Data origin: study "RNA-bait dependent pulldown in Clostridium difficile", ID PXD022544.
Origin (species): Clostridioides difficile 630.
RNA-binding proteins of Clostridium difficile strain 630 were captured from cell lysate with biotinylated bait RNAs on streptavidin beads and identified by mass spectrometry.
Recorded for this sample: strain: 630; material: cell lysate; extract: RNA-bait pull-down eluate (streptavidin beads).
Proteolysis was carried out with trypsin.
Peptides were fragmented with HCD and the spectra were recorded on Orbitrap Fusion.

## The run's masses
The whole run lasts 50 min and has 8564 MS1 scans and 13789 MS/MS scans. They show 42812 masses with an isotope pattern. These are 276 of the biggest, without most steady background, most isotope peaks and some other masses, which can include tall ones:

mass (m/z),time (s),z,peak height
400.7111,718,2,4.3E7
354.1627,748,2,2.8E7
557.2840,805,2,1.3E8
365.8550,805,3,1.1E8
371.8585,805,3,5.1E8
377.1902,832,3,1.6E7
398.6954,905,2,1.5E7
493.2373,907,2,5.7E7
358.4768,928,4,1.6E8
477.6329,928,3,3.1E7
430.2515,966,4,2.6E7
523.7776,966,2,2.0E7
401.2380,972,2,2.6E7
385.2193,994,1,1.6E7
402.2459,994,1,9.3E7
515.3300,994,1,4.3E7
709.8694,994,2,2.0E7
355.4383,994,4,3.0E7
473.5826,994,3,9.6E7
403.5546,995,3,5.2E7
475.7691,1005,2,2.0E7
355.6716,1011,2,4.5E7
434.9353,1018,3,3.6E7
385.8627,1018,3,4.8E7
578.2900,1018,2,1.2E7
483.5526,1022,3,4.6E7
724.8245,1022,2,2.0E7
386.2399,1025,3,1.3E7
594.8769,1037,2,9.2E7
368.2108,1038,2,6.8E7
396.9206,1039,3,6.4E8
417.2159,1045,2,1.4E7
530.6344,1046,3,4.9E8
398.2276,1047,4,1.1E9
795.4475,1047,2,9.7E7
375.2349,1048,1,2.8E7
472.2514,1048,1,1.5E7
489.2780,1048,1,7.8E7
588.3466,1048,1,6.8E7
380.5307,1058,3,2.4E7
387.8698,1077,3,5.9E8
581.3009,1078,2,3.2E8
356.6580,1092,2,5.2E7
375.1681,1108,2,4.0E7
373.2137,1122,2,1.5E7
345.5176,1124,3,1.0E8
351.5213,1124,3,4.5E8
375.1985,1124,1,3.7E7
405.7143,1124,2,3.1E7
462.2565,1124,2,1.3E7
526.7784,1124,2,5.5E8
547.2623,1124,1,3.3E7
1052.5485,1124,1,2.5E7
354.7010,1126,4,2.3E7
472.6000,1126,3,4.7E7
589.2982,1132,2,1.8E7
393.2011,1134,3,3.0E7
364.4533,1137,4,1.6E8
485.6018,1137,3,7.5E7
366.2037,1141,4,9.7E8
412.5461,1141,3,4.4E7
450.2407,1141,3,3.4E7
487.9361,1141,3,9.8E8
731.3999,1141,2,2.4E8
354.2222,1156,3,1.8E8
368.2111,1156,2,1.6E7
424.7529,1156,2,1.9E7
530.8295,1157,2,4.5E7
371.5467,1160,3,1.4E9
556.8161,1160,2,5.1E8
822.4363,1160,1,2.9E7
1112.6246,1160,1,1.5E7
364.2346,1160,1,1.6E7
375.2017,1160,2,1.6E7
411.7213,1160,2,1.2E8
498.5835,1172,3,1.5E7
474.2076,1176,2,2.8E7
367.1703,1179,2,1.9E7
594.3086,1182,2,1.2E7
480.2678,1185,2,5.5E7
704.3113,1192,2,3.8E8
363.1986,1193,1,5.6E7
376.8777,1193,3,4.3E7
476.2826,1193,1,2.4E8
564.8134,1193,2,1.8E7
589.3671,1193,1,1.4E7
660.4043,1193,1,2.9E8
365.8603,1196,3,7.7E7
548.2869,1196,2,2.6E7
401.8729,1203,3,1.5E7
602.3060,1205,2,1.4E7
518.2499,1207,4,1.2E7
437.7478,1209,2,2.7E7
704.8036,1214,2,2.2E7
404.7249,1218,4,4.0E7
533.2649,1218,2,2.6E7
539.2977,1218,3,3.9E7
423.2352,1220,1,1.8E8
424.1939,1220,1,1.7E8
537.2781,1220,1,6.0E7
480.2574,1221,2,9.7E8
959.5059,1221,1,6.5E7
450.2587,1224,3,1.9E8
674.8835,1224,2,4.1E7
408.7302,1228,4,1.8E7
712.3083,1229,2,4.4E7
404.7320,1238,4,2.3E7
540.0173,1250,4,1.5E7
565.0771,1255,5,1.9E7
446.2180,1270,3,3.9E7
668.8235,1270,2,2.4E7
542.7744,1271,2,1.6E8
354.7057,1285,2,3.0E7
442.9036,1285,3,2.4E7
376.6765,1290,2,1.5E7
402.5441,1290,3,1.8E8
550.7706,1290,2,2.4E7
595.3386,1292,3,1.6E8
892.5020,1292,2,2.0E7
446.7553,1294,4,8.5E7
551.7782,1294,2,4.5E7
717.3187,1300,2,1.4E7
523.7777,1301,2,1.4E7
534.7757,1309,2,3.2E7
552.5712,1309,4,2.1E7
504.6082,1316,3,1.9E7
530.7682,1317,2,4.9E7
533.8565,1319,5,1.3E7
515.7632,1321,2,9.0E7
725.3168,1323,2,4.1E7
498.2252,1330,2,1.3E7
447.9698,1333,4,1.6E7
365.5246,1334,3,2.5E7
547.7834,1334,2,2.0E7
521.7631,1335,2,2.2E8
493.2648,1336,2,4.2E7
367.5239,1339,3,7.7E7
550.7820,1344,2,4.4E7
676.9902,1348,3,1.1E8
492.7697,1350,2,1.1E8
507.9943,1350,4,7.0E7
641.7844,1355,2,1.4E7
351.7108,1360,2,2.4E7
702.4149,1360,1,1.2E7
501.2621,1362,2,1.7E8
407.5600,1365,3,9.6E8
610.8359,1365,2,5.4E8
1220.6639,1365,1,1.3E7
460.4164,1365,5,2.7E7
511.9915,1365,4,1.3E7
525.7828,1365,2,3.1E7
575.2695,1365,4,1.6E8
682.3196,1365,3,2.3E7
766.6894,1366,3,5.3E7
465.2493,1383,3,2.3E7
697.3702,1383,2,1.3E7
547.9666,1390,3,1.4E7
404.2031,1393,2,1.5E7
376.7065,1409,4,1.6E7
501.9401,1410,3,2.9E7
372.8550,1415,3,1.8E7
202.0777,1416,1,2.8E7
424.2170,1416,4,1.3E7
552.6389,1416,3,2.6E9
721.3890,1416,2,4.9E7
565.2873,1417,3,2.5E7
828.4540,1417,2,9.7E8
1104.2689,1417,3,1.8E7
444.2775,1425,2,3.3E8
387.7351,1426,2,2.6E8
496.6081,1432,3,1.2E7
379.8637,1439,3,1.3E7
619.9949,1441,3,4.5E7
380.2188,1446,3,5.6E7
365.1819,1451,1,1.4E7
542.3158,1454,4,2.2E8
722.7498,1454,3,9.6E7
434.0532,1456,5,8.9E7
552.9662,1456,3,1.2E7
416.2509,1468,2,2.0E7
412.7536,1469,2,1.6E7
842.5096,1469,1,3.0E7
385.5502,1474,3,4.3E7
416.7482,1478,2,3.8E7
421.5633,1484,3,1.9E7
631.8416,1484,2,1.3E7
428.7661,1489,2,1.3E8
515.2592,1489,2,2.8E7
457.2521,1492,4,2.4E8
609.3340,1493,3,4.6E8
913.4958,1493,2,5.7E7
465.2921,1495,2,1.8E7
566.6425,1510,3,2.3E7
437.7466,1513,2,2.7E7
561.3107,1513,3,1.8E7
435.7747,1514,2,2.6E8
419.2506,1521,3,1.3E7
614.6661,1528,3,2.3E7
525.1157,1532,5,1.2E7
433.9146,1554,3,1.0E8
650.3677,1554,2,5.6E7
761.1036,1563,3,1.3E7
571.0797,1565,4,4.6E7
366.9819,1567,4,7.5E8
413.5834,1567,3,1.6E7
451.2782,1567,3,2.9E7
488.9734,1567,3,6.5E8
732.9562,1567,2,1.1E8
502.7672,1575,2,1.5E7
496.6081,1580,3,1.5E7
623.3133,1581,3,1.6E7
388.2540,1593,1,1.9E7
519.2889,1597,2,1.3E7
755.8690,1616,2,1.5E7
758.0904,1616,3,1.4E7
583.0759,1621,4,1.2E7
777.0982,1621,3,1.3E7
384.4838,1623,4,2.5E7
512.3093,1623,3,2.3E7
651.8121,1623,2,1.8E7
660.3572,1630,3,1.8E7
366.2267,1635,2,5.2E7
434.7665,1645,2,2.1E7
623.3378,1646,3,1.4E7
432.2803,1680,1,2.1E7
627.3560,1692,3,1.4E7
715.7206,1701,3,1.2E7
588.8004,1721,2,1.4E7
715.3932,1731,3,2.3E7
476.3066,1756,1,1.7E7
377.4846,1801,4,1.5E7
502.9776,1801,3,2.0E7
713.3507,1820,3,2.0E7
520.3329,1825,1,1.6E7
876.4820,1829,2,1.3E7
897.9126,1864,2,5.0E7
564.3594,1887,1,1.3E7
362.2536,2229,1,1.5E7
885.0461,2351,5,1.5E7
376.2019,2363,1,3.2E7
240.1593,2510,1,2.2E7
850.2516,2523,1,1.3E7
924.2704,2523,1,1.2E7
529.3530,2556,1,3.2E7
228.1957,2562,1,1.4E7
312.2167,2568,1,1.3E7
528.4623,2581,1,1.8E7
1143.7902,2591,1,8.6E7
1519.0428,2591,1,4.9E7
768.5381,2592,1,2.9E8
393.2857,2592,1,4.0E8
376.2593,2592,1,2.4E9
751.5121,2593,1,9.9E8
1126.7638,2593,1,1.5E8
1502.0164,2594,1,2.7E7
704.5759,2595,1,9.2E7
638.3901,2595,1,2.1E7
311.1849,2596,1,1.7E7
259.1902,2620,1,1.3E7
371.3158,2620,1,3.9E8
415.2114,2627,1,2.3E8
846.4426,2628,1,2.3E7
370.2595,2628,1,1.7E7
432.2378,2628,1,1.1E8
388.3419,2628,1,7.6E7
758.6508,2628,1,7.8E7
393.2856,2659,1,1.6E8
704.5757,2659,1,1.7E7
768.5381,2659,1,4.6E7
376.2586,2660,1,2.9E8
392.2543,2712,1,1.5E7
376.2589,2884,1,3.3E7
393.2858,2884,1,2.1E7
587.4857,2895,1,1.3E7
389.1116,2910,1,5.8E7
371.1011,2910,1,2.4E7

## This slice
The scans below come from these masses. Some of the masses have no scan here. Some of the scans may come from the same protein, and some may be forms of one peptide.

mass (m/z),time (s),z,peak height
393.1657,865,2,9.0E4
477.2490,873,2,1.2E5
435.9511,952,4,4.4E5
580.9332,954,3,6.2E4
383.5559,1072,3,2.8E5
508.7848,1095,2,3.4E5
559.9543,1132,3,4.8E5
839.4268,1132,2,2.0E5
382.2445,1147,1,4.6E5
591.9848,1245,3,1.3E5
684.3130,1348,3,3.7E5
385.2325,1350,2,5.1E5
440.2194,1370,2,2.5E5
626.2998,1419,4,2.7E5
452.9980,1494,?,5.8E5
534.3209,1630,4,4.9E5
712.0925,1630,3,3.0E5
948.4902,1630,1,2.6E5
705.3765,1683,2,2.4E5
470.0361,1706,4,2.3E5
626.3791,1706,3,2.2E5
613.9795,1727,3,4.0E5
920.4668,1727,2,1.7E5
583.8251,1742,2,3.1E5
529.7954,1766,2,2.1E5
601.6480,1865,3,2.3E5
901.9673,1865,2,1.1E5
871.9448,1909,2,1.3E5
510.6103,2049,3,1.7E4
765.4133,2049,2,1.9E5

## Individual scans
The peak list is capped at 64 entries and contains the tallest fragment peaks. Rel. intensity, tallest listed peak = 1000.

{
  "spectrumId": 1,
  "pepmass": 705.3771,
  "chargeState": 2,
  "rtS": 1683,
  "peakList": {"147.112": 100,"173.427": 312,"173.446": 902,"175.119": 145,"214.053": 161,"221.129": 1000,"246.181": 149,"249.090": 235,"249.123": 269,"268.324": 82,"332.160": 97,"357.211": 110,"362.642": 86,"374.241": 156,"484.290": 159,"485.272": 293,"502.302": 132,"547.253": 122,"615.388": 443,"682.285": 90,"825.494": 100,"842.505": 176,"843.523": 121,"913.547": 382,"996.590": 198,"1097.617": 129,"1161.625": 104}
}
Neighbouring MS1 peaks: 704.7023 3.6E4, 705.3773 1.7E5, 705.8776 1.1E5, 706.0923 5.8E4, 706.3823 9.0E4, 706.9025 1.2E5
Fragment annotation: 147.112 -> y1 +K; 246.181 -> y2 +V; 374.241 -> y3 +Q; 502.302 -> y4 +Q; 615.388 -> y5 +I; 842.505 -> y7 +NI; 913.547 -> y8 +A; 1161.625 -> y10 +TM(+15.99); 249.123 -> b2 +TF; 682.285 -> b6; 357.211 -> y3-NH3; 484.290 -> y4-H2O; 485.272 -> y4-NH3; 825.494 -> y7-NH3; 996.590 -> y9-CH4SO; 332.160 -> b3-H2O; 221.129 -> a2; 249.090 -> internal TM(+15.99)
Proposed peptide: TFTM(+15.99)ANIIQQVK 99%
Source protein: UvrABC system protein B (uvrB, Q180R0)

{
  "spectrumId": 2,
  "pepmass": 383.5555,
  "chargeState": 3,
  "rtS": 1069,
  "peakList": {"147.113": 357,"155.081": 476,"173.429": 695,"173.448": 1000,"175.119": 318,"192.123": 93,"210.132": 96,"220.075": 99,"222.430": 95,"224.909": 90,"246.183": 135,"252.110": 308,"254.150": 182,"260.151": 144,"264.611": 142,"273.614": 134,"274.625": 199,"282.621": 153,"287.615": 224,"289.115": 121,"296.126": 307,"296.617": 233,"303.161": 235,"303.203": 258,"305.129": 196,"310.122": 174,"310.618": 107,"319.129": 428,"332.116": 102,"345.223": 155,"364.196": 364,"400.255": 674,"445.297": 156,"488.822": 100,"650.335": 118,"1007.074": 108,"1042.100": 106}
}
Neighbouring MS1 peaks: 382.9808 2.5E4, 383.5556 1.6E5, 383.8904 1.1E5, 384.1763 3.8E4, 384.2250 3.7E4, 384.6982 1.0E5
Fragment annotation: 147.113 -> y1 +K; 246.183 -> y2 +V; 303.203 -> y3 +G; 400.255 -> y4 +P; 252.110 -> b2 +NH; 650.335 -> b6; 254.150 -> internal VPG
Proposed peptide: NHKGVNVPGVK 90%
Source protein: Pyruvate kinase (pyk, Q180P2)

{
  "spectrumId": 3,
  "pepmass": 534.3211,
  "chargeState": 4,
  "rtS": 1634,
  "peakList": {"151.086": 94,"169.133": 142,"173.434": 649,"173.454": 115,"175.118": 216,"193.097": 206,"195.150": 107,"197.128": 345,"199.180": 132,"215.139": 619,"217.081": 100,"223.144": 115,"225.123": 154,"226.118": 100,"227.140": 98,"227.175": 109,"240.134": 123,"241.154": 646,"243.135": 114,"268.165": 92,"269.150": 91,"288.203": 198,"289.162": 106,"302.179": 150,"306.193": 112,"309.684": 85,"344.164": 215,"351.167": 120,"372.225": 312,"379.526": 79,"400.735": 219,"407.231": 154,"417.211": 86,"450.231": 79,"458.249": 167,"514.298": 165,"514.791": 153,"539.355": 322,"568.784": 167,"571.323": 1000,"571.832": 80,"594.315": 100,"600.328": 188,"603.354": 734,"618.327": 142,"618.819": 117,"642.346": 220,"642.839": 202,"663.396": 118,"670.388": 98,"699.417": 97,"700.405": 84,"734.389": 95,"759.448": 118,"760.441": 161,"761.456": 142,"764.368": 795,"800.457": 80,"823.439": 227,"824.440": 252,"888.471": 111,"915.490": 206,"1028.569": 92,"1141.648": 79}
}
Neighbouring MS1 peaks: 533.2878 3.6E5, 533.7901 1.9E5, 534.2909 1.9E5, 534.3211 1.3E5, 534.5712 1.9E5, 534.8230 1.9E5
Fragment annotation: 175.118 -> y1 +R; 288.203 -> y2 +I; 514.298 -> y4 +PE; 571.323 -> y5 +G; 699.417 -> y6 +K; 800.457 -> y7 +T; 400.735 -> y7++; 915.490 -> y8 +D; 458.249 -> y8++; 1028.569 -> y9 +L; 514.791 -> y9++; 1141.648 -> y10 +L; 663.396 -> y12++ +AI; 761.456 -> y14++ +PV; 243.135 -> b4++; 240.134 -> b2-H2O; 268.165 -> internal PVA
Proposed peptide: EKLNKPVAILLDTKGPEIR 99%
Source protein: Pyruvate kinase (pyk, Q180P2)

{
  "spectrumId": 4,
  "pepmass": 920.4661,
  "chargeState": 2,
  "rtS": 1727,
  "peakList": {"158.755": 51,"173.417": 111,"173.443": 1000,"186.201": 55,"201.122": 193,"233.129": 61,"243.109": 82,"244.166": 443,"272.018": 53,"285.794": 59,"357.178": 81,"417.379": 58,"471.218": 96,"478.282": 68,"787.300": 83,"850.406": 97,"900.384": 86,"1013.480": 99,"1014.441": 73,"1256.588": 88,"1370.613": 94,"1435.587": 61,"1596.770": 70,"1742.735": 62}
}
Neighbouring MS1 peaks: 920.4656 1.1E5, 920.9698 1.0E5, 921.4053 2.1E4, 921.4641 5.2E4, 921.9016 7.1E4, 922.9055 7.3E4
Fragment annotation: 244.166 -> y2 +PK; 357.178 -> b3 +DIQ; 471.218 -> b4 +N; 1370.613 -> b11; 1596.770 -> b13 +II; 201.122 -> a2; 478.282 -> internal HNII
Proposed peptide: DIQNLYNEEHNIIPK 90%
Source protein: UvrABC system protein B (uvrB, Q180R0)

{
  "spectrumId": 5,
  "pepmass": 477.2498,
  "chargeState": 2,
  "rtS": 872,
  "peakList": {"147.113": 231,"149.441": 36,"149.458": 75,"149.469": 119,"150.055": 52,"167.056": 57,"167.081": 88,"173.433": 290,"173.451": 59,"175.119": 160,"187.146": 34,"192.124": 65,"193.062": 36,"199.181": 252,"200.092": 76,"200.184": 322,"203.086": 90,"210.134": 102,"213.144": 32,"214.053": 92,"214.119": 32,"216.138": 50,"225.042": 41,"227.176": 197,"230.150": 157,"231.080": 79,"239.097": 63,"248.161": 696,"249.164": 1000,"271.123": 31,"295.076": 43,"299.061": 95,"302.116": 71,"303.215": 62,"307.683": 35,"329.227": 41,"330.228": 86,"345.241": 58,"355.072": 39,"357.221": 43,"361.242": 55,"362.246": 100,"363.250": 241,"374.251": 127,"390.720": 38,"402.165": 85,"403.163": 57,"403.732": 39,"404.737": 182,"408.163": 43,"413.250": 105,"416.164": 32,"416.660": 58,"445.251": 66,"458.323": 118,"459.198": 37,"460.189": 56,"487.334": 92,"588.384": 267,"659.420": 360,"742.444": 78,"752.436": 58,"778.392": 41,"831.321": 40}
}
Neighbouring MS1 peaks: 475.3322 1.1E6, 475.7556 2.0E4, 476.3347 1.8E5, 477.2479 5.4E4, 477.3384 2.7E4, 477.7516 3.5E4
Fragment annotation: 175.119 -> y1 +R; 303.215 -> y2 +K; 374.251 -> y3 +A; 487.334 -> y4 +I; 588.384 -> y5 +T; 659.420 -> y6 +A; 403.732 -> y7++ +M(+15.99); 295.076 -> b2 +M(+15.99)M(+15.99); 357.221 -> y3-NH3; 231.080 -> b2-CH4SO; 302.116 -> b3-CH4SO; 403.163 -> b4-CH4SO; 445.251 -> prec-CH4SO++
Proposed peptide: M(+15.99)M(+15.99)ATIAKR 99%
Source protein: Pyruvate kinase (pyk, Q180P2)

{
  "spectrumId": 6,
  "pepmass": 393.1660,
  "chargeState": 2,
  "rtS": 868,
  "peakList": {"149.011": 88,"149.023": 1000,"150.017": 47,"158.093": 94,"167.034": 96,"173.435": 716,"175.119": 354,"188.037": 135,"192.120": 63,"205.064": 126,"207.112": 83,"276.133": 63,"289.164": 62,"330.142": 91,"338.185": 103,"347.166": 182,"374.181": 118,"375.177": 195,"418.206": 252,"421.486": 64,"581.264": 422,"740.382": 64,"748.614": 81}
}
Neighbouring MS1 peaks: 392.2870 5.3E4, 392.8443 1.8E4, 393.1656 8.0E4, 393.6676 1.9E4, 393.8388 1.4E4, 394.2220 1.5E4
Fragment annotation: 175.119 -> y1 +R; 347.166 -> y3 +GD; 418.206 -> y4 +A; 581.264 -> y5 +Y; 205.064 -> b2 +GM(+15.99); 158.093 -> y1-NH3; 330.142 -> y3-NH3
Proposed peptide: GM(+15.99)YAGDR 99%
Source protein: UvrABC system protein B (uvrB, Q180R0)

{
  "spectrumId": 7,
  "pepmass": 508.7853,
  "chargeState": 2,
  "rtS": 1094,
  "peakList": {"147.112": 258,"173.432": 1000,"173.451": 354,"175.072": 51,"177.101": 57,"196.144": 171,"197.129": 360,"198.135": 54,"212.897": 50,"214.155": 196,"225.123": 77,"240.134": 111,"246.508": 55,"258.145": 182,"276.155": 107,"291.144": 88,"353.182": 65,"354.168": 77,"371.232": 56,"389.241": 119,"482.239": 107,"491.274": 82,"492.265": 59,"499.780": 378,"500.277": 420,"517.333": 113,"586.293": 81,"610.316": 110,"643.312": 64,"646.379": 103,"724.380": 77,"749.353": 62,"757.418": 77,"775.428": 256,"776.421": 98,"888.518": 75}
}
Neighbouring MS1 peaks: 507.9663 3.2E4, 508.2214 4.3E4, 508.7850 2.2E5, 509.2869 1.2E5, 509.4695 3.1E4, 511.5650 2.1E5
Fragment annotation: 147.112 -> y1 +K; 276.155 -> y2 +E; 389.241 -> y3 +L; 517.333 -> y4 +K; 646.379 -> y5 +E; 775.428 -> y6 +E; 888.518 -> y7 +L; 258.145 -> y2-H2O; 371.232 -> y3-H2O; 757.418 -> y6-H2O; 225.123 -> b2-NH3; 353.182 -> b3-H2O; 354.168 -> b3-NH3; 610.316 -> b5-H2O; 724.380 -> b6-NH3; 214.155 -> a2; 499.780 -> prec-H2O++; 500.277 -> prec-NH3++
Proposed peptide: QLEEKLEK 99%
Source protein: UvrABC system protein B (uvrB, Q180R0)

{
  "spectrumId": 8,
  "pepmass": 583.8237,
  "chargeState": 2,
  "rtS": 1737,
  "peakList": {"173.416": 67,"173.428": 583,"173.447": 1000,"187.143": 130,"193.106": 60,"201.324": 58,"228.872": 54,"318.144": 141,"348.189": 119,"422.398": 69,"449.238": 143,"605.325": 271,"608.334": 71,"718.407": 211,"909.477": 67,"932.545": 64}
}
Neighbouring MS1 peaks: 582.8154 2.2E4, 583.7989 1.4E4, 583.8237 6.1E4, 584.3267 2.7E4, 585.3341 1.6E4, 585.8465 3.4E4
Fragment annotation: 348.189 -> y4; 605.325 -> y7 +GVT; 932.545 -> y10 +TLL; 449.238 -> b4; 718.407 -> b7 +LGV; 318.144 -> b3-H2O
Proposed peptide: FSTLLGVTGSGK 90%
Source protein: UvrABC system protein B (uvrB, Q180R0)

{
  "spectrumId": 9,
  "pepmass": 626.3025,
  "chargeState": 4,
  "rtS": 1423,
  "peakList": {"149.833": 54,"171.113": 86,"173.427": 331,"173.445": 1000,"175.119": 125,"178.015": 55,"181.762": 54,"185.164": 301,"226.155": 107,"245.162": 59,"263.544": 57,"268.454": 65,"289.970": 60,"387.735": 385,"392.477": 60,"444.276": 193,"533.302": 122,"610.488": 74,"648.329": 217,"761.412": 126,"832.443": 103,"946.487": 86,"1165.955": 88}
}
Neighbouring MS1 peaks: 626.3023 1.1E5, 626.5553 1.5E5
Fragment annotation: 175.119 -> y1 +R; 533.302 -> y4 +ETK; 648.329 -> y5 +D; 761.412 -> y6 +I; 832.443 -> y7 +A; 946.487 -> y8 +N; 185.164 -> a2
Proposed peptide: VIM(+15.99)YADRITDSM(+15.99)QNAIDETKR 90%
Source protein: UvrABC system protein B (uvrB, Q180R0)

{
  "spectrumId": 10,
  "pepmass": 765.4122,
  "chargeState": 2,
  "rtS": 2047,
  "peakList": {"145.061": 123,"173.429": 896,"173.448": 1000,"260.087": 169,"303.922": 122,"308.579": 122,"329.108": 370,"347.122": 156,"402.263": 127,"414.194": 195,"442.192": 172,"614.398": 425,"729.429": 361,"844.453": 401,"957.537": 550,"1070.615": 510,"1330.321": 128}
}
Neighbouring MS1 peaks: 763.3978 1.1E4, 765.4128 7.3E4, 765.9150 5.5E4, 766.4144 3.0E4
Fragment annotation: 614.398 -> y6; 729.429 -> y7 +D; 844.453 -> y8 +D; 957.537 -> y9 +I; 1070.615 -> y10 +L; 145.061 -> b2 +SG; 260.087 -> b3 +D; 347.122 -> b4 +S; 329.108 -> b4-H2O; 442.192 -> b5-H2O
Proposed peptide: SGDSILIDDGLVGLR 99%
Source protein: Pyruvate kinase (pyk, Q180P2)

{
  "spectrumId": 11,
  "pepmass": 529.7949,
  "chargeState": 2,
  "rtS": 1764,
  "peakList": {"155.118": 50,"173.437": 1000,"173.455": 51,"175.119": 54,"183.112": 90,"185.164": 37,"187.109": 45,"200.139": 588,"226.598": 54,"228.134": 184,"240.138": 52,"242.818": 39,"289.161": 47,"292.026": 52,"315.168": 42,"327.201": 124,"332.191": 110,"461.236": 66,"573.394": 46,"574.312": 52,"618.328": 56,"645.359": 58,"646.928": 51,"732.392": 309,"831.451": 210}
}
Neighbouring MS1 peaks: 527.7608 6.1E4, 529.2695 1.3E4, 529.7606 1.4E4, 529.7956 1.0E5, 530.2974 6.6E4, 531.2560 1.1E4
Fragment annotation: 332.191 -> y3 +NAK; 461.236 -> y4 +E; 574.312 -> y5 +L; 645.359 -> y6 +A; 732.392 -> y7 +S; 831.451 -> y8 +V; 228.134 -> b2 +NL; 327.201 -> b3 +V; 315.168 -> y3-NH3; 200.139 -> a2; 187.109 -> internal VS
Proposed peptide: NLVSALENAK 99%
Source protein: Phage protein (CD630_09390, Q18AD6)

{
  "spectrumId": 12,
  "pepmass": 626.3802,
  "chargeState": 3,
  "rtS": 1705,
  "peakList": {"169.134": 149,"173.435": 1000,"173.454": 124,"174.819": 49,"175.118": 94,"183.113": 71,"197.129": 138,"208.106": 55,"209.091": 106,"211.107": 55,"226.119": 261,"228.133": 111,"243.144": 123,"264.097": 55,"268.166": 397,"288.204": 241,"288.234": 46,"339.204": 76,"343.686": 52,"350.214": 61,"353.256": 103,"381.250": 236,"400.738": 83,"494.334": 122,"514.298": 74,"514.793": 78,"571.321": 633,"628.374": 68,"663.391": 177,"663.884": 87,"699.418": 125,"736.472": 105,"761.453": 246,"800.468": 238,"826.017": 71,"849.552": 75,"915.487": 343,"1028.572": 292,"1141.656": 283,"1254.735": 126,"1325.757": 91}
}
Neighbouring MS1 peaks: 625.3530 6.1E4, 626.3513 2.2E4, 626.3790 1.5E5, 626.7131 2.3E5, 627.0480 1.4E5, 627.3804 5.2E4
Relative to scan 3, the neutral mass is about 257.14 Da lighter. The peaks in common include scan 3's y7, y7++, y8, y9, y9++, y10, y12++ and y14++.
Fragment annotation: 175.118 -> y1 +R; 288.204 -> y2 +I; 514.298 -> y4 +PE; 571.321 -> y5 +G; 699.418 -> y6 +K; 350.214 -> y6++; 800.468 -> y7 +T; 400.738 -> y7++; 915.487 -> y8 +D; 1028.572 -> y9 +L; 514.793 -> y9++; 1141.656 -> y10 +L; 1254.735 -> y11 +I; 1325.757 -> y12 +A; 663.391 -> y12++; 761.453 -> y14++ +PV; 228.133 -> b2 +LN; 736.472 -> b7; 849.552 -> b8 +L; 211.107 -> b2-NH3; 339.204 -> b3-NH3; 268.166 -> b5-NH3++; 169.134 -> internal PV-CO; 197.129 -> internal PV; 243.144 -> internal NK; 381.250 -> internal PVAI; 494.334 -> internal PVAIL
Proposed peptide: LNKPVAILLDTKGPEIR 99%
Source protein: Pyruvate kinase (pyk, Q180P2)

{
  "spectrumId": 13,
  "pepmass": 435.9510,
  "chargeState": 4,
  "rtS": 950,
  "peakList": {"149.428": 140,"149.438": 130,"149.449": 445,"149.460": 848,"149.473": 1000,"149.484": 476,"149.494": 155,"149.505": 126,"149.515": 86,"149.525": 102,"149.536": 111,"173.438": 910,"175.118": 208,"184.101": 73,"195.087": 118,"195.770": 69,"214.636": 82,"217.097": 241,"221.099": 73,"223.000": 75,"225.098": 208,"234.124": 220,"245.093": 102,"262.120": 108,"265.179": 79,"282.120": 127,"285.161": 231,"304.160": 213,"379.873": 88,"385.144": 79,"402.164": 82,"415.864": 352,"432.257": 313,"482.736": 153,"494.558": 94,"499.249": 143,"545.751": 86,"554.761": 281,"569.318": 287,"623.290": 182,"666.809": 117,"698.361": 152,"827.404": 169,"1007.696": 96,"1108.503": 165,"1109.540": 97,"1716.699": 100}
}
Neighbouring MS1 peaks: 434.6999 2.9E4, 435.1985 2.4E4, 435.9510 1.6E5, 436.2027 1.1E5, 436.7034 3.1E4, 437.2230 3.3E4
Fragment annotation: 175.118 -> y1 +R; 304.160 -> y2 +E; 432.257 -> y3 +K; 569.318 -> y4 +H; 285.161 -> y4++; 698.361 -> y5 +E; 827.404 -> y6 +E; 482.736 -> y7++ +H; 1108.503 -> y9 +GS; 554.761 -> y9++; 623.290 -> y10++ +H; 415.864 -> y10+++; 666.809 -> y11++ +S; 262.120 -> b2 +FN; 545.751 -> y9-H2O++; 245.093 -> b2-NH3; 234.124 -> a2; 282.120 -> internal SHG
Proposed peptide: FNFSHGSHEEHKER 99%
Source protein: Pyruvate kinase (pyk, Q180P2)

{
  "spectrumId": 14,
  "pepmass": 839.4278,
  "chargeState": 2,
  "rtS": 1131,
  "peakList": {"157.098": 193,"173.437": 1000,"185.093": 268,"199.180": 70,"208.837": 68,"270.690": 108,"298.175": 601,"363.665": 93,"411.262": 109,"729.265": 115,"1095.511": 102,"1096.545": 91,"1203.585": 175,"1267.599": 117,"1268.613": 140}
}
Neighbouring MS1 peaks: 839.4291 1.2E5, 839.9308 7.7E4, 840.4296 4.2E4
Fragment annotation: 1095.511 -> y9; 1267.599 -> y11 +AT; 185.093 -> b2 +SP; 298.175 -> b3 +I; 411.262 -> b4 +I; 157.098 -> a2; 1268.613 -> y11 iso1
Proposed peptide: SPIIATTNNEKTM(+15.99)NK 90%
Source protein: Pyruvate kinase (pyk, Q180P2)

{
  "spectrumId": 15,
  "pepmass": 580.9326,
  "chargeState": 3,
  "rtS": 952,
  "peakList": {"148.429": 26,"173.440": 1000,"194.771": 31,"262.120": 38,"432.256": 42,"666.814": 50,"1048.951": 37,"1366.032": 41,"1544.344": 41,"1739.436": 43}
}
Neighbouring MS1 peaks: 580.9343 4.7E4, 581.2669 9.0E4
The same neutral mass as scan 13, at another charge and at about the same time. The peaks in common include that scan's b2, y3 and y11++.
Fragment annotation: 432.256 -> y3 +KER; 666.814 -> y11++; 262.120 -> b2 +FN
Proposed peptide: FNFSHGSHEEHKER 60%
Source protein: Pyruvate kinase (pyk, Q180P2), if the peptide is right

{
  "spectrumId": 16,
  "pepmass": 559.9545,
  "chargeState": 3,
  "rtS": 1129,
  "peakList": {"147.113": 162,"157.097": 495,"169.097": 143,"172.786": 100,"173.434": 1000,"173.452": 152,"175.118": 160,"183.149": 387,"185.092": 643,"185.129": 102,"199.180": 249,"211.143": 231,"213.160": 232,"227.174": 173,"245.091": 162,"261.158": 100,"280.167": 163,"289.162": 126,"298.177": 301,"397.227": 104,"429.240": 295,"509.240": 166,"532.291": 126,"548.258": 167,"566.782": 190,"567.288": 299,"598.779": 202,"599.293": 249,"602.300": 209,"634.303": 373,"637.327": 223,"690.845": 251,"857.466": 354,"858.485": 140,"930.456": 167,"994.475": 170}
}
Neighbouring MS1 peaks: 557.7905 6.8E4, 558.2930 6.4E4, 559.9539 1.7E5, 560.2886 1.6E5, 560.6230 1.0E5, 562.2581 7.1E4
Fragment annotation: 147.113 -> y1 +K; 261.158 -> y2 +N; 509.240 -> y4 +TM(+15.99); 637.327 -> y5 +K; 994.475 -> y8 +NNE; 548.258 -> y9++ +T; 598.779 -> y10++ +T; 634.303 -> y11++ +A; 690.845 -> y12++ +I; 185.092 -> b2 +SP; 298.177 -> b3 +I; 566.782 -> y10-CH4SO++; 602.300 -> y11-CH4SO++; 280.167 -> b3-H2O; 157.097 -> a2
Proposed peptide: SPIIATTNNEKTM(+15.99)NK 99%
Source protein: Pyruvate kinase (pyk, Q180P2)

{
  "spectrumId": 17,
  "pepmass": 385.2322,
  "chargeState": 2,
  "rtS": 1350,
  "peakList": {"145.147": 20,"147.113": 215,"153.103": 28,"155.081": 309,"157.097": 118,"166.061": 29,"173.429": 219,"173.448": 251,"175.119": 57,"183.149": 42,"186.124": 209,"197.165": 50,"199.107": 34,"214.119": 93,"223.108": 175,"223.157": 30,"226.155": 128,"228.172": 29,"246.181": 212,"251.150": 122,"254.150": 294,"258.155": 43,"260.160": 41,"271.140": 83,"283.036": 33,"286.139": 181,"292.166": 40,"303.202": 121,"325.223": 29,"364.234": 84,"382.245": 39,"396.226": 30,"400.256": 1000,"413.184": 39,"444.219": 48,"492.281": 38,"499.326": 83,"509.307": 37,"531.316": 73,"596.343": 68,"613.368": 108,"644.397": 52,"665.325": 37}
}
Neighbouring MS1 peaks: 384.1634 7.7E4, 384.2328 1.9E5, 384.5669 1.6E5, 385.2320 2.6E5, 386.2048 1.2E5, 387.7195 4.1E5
Against scan 2, the neutral mass is about 379.19 Da lighter. Shared peaks include that scan's y1, y2, y3 and y4. Moved by the same mass: that scan's b6 to 271.140 (b3 here).
Fragment annotation: 147.113 -> y1 +K; 246.181 -> y2 +V; 303.202 -> y3 +G; 400.256 -> y4 +P; 499.326 -> y5 +V; 613.368 -> y6 +N; 157.097 -> b2 +GV; 271.140 -> b3 +N; 228.172 -> y2-H2O; 382.245 -> y4-H2O; 596.343 -> y6-NH3; 155.081 -> internal PG; 186.124 -> internal VN-CO; 214.119 -> internal VN; 254.150 -> internal VPG
Proposed peptide: GVNVPGVK 99%
Source protein: Pyruvate kinase (pyk, Q180P2)

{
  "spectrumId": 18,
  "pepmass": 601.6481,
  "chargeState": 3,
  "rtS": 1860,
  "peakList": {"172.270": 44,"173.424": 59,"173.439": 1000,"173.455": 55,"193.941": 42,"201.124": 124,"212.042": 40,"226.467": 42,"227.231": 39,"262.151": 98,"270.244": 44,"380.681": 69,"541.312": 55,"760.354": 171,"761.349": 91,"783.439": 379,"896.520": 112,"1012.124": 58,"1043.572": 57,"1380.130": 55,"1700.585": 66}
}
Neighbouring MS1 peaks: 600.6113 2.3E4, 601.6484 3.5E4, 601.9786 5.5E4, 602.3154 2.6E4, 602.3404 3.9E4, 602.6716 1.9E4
Fragment annotation: 760.354 -> y7; 380.681 -> y7++; 541.312 -> b5; 783.439 -> b7 +LE; 896.520 -> b8 +I; 1043.572 -> b9 +F; 262.151 -> b5-H2O++
Proposed peptide: VRGDILEIFPASNDEK 90%
Source protein: UvrABC system protein B (uvrB, Q180R0)

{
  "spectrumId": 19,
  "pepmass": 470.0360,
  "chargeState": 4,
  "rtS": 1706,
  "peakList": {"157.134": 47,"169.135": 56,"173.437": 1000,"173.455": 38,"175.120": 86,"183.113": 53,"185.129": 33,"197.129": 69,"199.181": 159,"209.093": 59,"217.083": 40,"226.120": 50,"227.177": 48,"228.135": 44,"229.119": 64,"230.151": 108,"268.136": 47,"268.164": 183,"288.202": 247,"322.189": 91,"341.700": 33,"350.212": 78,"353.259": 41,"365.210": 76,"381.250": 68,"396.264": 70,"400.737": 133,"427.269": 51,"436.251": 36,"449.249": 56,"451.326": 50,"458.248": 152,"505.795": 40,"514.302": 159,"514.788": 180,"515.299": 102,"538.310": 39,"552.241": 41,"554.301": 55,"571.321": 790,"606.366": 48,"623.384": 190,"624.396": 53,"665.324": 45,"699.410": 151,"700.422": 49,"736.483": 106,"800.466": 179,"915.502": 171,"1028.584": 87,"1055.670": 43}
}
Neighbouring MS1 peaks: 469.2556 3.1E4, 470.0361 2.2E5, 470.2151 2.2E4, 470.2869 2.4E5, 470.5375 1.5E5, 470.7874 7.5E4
Same neutral mass as scan 12, at another charge and at about the same time. The peaks in common include that scan's y5, y6, y6++, y7, y7++, y8, y9 and y9++.
Fragment annotation: 175.120 -> y1 +R; 288.202 -> y2 +I; 514.302 -> y4 +PE; 571.321 -> y5 +G; 699.410 -> y6 +K; 350.212 -> y6++; 800.466 -> y7 +T; 400.737 -> y7++; 915.502 -> y8 +D; 458.248 -> y8++; 1028.584 -> y9 +L; 514.788 -> y9++; 228.135 -> b2 +LN; 623.384 -> b6; 736.483 -> b7 +I; 554.301 -> y5-NH3; 341.700 -> y6-NH3++; 449.249 -> y8-H2O++; 436.251 -> b4-NH3; 268.164 -> b5-NH3++; 606.366 -> b6-NH3; 157.134 -> internal AI-CO; 169.135 -> internal PV-CO; 185.129 -> internal AI; 197.129 -> internal PV; 199.181 -> internal IL-CO; 217.083 -> internal DT; 227.177 -> internal IL; 229.119 -> internal LD; 230.151 -> internal TK; 381.250 -> internal PVAI; 396.264 -> internal KPVA
Proposed peptide: LNKPVAILLDTKGPEIR 99%
Source protein: Pyruvate kinase (pyk, Q180P2)

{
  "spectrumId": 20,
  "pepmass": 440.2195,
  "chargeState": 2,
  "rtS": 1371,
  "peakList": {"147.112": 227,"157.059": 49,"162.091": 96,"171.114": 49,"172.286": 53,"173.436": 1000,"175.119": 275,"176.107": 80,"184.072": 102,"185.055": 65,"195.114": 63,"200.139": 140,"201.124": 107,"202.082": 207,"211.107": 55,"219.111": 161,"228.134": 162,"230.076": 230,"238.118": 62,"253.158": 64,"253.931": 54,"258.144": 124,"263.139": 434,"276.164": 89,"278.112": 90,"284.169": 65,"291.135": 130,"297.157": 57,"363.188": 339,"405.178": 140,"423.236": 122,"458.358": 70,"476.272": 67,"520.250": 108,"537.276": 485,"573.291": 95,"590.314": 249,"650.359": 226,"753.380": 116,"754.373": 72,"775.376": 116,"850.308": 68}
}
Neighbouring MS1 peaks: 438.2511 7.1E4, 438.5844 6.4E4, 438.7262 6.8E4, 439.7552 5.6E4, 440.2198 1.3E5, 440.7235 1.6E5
Fragment annotation: 175.119 -> y1 +R; 276.164 -> y2 +T; 423.236 -> y3 +F; 537.276 -> y4 +N; 650.359 -> y5 +I; 230.076 -> b2 +ND; 520.250 -> y4-NH3; 202.082 -> a2
Proposed peptide: NDINFTR 98%
Source protein: UvrABC system protein B (uvrB, Q180R0)

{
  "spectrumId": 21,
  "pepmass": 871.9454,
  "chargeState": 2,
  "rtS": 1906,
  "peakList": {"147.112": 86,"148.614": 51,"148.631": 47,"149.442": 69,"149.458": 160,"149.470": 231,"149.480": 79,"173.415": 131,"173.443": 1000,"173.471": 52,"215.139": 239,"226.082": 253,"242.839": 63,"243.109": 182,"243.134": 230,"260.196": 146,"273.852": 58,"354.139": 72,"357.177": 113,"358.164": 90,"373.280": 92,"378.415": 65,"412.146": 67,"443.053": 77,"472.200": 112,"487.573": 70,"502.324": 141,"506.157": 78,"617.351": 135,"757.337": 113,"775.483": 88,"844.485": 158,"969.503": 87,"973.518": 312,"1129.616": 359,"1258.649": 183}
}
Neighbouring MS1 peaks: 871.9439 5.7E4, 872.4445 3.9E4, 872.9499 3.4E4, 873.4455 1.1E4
Fragment annotation: 147.112 -> y1 +K; 260.196 -> y2 +L; 373.280 -> y3 +I; 502.324 -> y4 +E; 617.351 -> y5 +D; 844.485 -> y7 +NL; 973.518 -> y8 +E; 1129.616 -> y10 +GV; 1258.649 -> y11 +E; 243.134 -> b2 +IE; 357.177 -> b3 +N; 215.139 -> a2; 472.200 -> internal ENLD
Proposed peptide: IENQEGVENLDEILK 99%
Source protein: Pyruvate kinase (pyk, Q180P2)

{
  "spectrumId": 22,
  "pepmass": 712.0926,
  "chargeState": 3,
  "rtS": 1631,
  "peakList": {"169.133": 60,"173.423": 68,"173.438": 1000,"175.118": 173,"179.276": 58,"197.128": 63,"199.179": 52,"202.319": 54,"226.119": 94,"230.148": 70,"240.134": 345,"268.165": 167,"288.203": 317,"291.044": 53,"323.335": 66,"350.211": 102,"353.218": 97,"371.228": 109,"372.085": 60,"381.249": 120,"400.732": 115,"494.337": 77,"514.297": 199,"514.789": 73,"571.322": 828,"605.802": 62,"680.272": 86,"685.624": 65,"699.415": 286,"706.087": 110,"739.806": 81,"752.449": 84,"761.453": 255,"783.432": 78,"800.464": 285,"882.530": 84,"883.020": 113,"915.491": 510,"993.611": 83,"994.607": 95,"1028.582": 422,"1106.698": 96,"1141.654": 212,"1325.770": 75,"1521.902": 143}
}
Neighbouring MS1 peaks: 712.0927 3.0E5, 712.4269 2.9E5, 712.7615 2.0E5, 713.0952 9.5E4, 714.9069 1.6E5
The same neutral mass as scan 3, at another charge and at about the same time. Recurring here: that scan's y6, y7, y7++, y8, y9, y9++, y10 and y14++.
Fragment annotation: 175.118 -> y1 +R; 288.203 -> y2 +I; 514.297 -> y4 +PE; 571.322 -> y5 +G; 699.415 -> y6 +K; 350.211 -> y6++; 800.464 -> y7 +T; 400.732 -> y7++; 915.491 -> y8 +D; 1028.582 -> y9 +L; 514.789 -> y9++; 1141.654 -> y10 +L; 1325.770 -> y12 +AI; 1521.902 -> y14 +PV; 761.453 -> y14++; 882.530 -> y16++ +NK; 371.228 -> b3 +EKL; 993.611 -> b9; 1106.698 -> b10 +L; 783.432 -> y7-NH3; 752.449 -> y14-H2O++; 994.607 -> y18-NH3++; 240.134 -> b2-H2O; 353.218 -> b3-H2O; 230.148 -> a2; 706.087 -> prec-H2O+++; 169.133 -> internal PV-CO; 197.128 -> internal PV; 268.165 -> internal PVA; 381.249 -> internal PVAI; 494.337 -> internal PVAIL
Proposed peptide: EKLNKPVAILLDTKGPEIR 99%
Source protein: Pyruvate kinase (pyk, Q180P2)

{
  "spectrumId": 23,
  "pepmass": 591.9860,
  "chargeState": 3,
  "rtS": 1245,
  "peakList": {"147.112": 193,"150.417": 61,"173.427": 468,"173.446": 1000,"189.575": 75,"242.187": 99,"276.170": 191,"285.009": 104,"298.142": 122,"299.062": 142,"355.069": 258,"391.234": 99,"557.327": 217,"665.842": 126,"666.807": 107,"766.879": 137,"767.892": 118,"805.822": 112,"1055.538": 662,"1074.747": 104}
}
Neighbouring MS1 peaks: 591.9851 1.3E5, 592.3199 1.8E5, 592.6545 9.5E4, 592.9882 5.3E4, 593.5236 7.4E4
Fragment annotation: 147.112 -> y1 +K; 557.327 -> y5; 1055.538 -> y10; 665.842 -> y12++ +FK; 766.879 -> y14++ +SD; 242.187 -> b2 +IK
Proposed peptide: IKSDFKPTGDQPEAIK 90%
Source protein: UvrABC system protein B (uvrB, Q180R0)

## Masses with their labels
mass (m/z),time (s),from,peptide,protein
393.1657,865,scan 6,GM(+15.99)YAGDR,uvrB
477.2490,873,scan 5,M(+15.99)M(+15.99)ATIAKR,pyk
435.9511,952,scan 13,FNFSHGSHEEHKER,pyk
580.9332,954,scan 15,FNFSHGSHEEHKER (uncertain),"pyk, if the peptide is right"
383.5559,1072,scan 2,NHKGVNVPGVK,pyk
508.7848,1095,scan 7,QLEEKLEK,uvrB
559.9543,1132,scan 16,SPIIATTNNEKTM(+15.99)NK,pyk
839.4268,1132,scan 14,SPIIATTNNEKTM(+15.99)NK,pyk
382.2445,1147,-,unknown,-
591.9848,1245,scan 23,IKSDFKPTGDQPEAIK,uvrB
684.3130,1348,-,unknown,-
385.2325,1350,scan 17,GVNVPGVK,pyk
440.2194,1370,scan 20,NDINFTR,uvrB
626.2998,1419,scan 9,VIM(+15.99)YADRITDSM(+15.99)QNAIDETKR,uvrB
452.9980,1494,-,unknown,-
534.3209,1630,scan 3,EKLNKPVAILLDTKGPEIR,pyk
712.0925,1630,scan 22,EKLNKPVAILLDTKGPEIR,pyk
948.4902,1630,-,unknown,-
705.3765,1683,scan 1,TFTM(+15.99)ANIIQQVK,uvrB
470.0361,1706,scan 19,LNKPVAILLDTKGPEIR,pyk
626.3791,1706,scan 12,LNKPVAILLDTKGPEIR,pyk
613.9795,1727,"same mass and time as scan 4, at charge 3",DIQNLYNEEHNIIPK,uvrB
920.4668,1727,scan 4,DIQNLYNEEHNIIPK,uvrB
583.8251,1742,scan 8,FSTLLGVTGSGK,uvrB
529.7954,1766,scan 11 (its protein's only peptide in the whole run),NLVSALENAK,Phage protein (Q18AD6) (rests on one peptide)
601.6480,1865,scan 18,VRGDILEIFPASNDEK,uvrB
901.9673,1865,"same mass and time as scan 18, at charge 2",VRGDILEIFPASNDEK,uvrB
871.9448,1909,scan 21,IENQEGVENLDEILK,pyk
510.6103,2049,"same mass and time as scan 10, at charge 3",SGDSILIDDGLVGLR,pyk
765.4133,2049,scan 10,SGDSILIDDGLVGLR,pyk

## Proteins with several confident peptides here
- Scans 1, 4, 6, 7, 8, 9, 18, 20 and 23: 9 peptides of UvrABC system protein B (uvrB, Q180R0). These scans cover residues 5-20, 32-55, 182-188, 193-208, 347-353, 547-567, 570-584 and 649-656 of its 656 residues.
- Scans 2, 3, 5, 10, 12, 13, 14, 16, 17, 19, 21 and 22: 9 peptides of Pyruvate kinase (pyk, Q180P2). These scans cover residues 37-50, 59-77, 121-135, 156-166, 223-237, 329-336 and 397-411 of its 586 residues. Scan 15 may belong here too.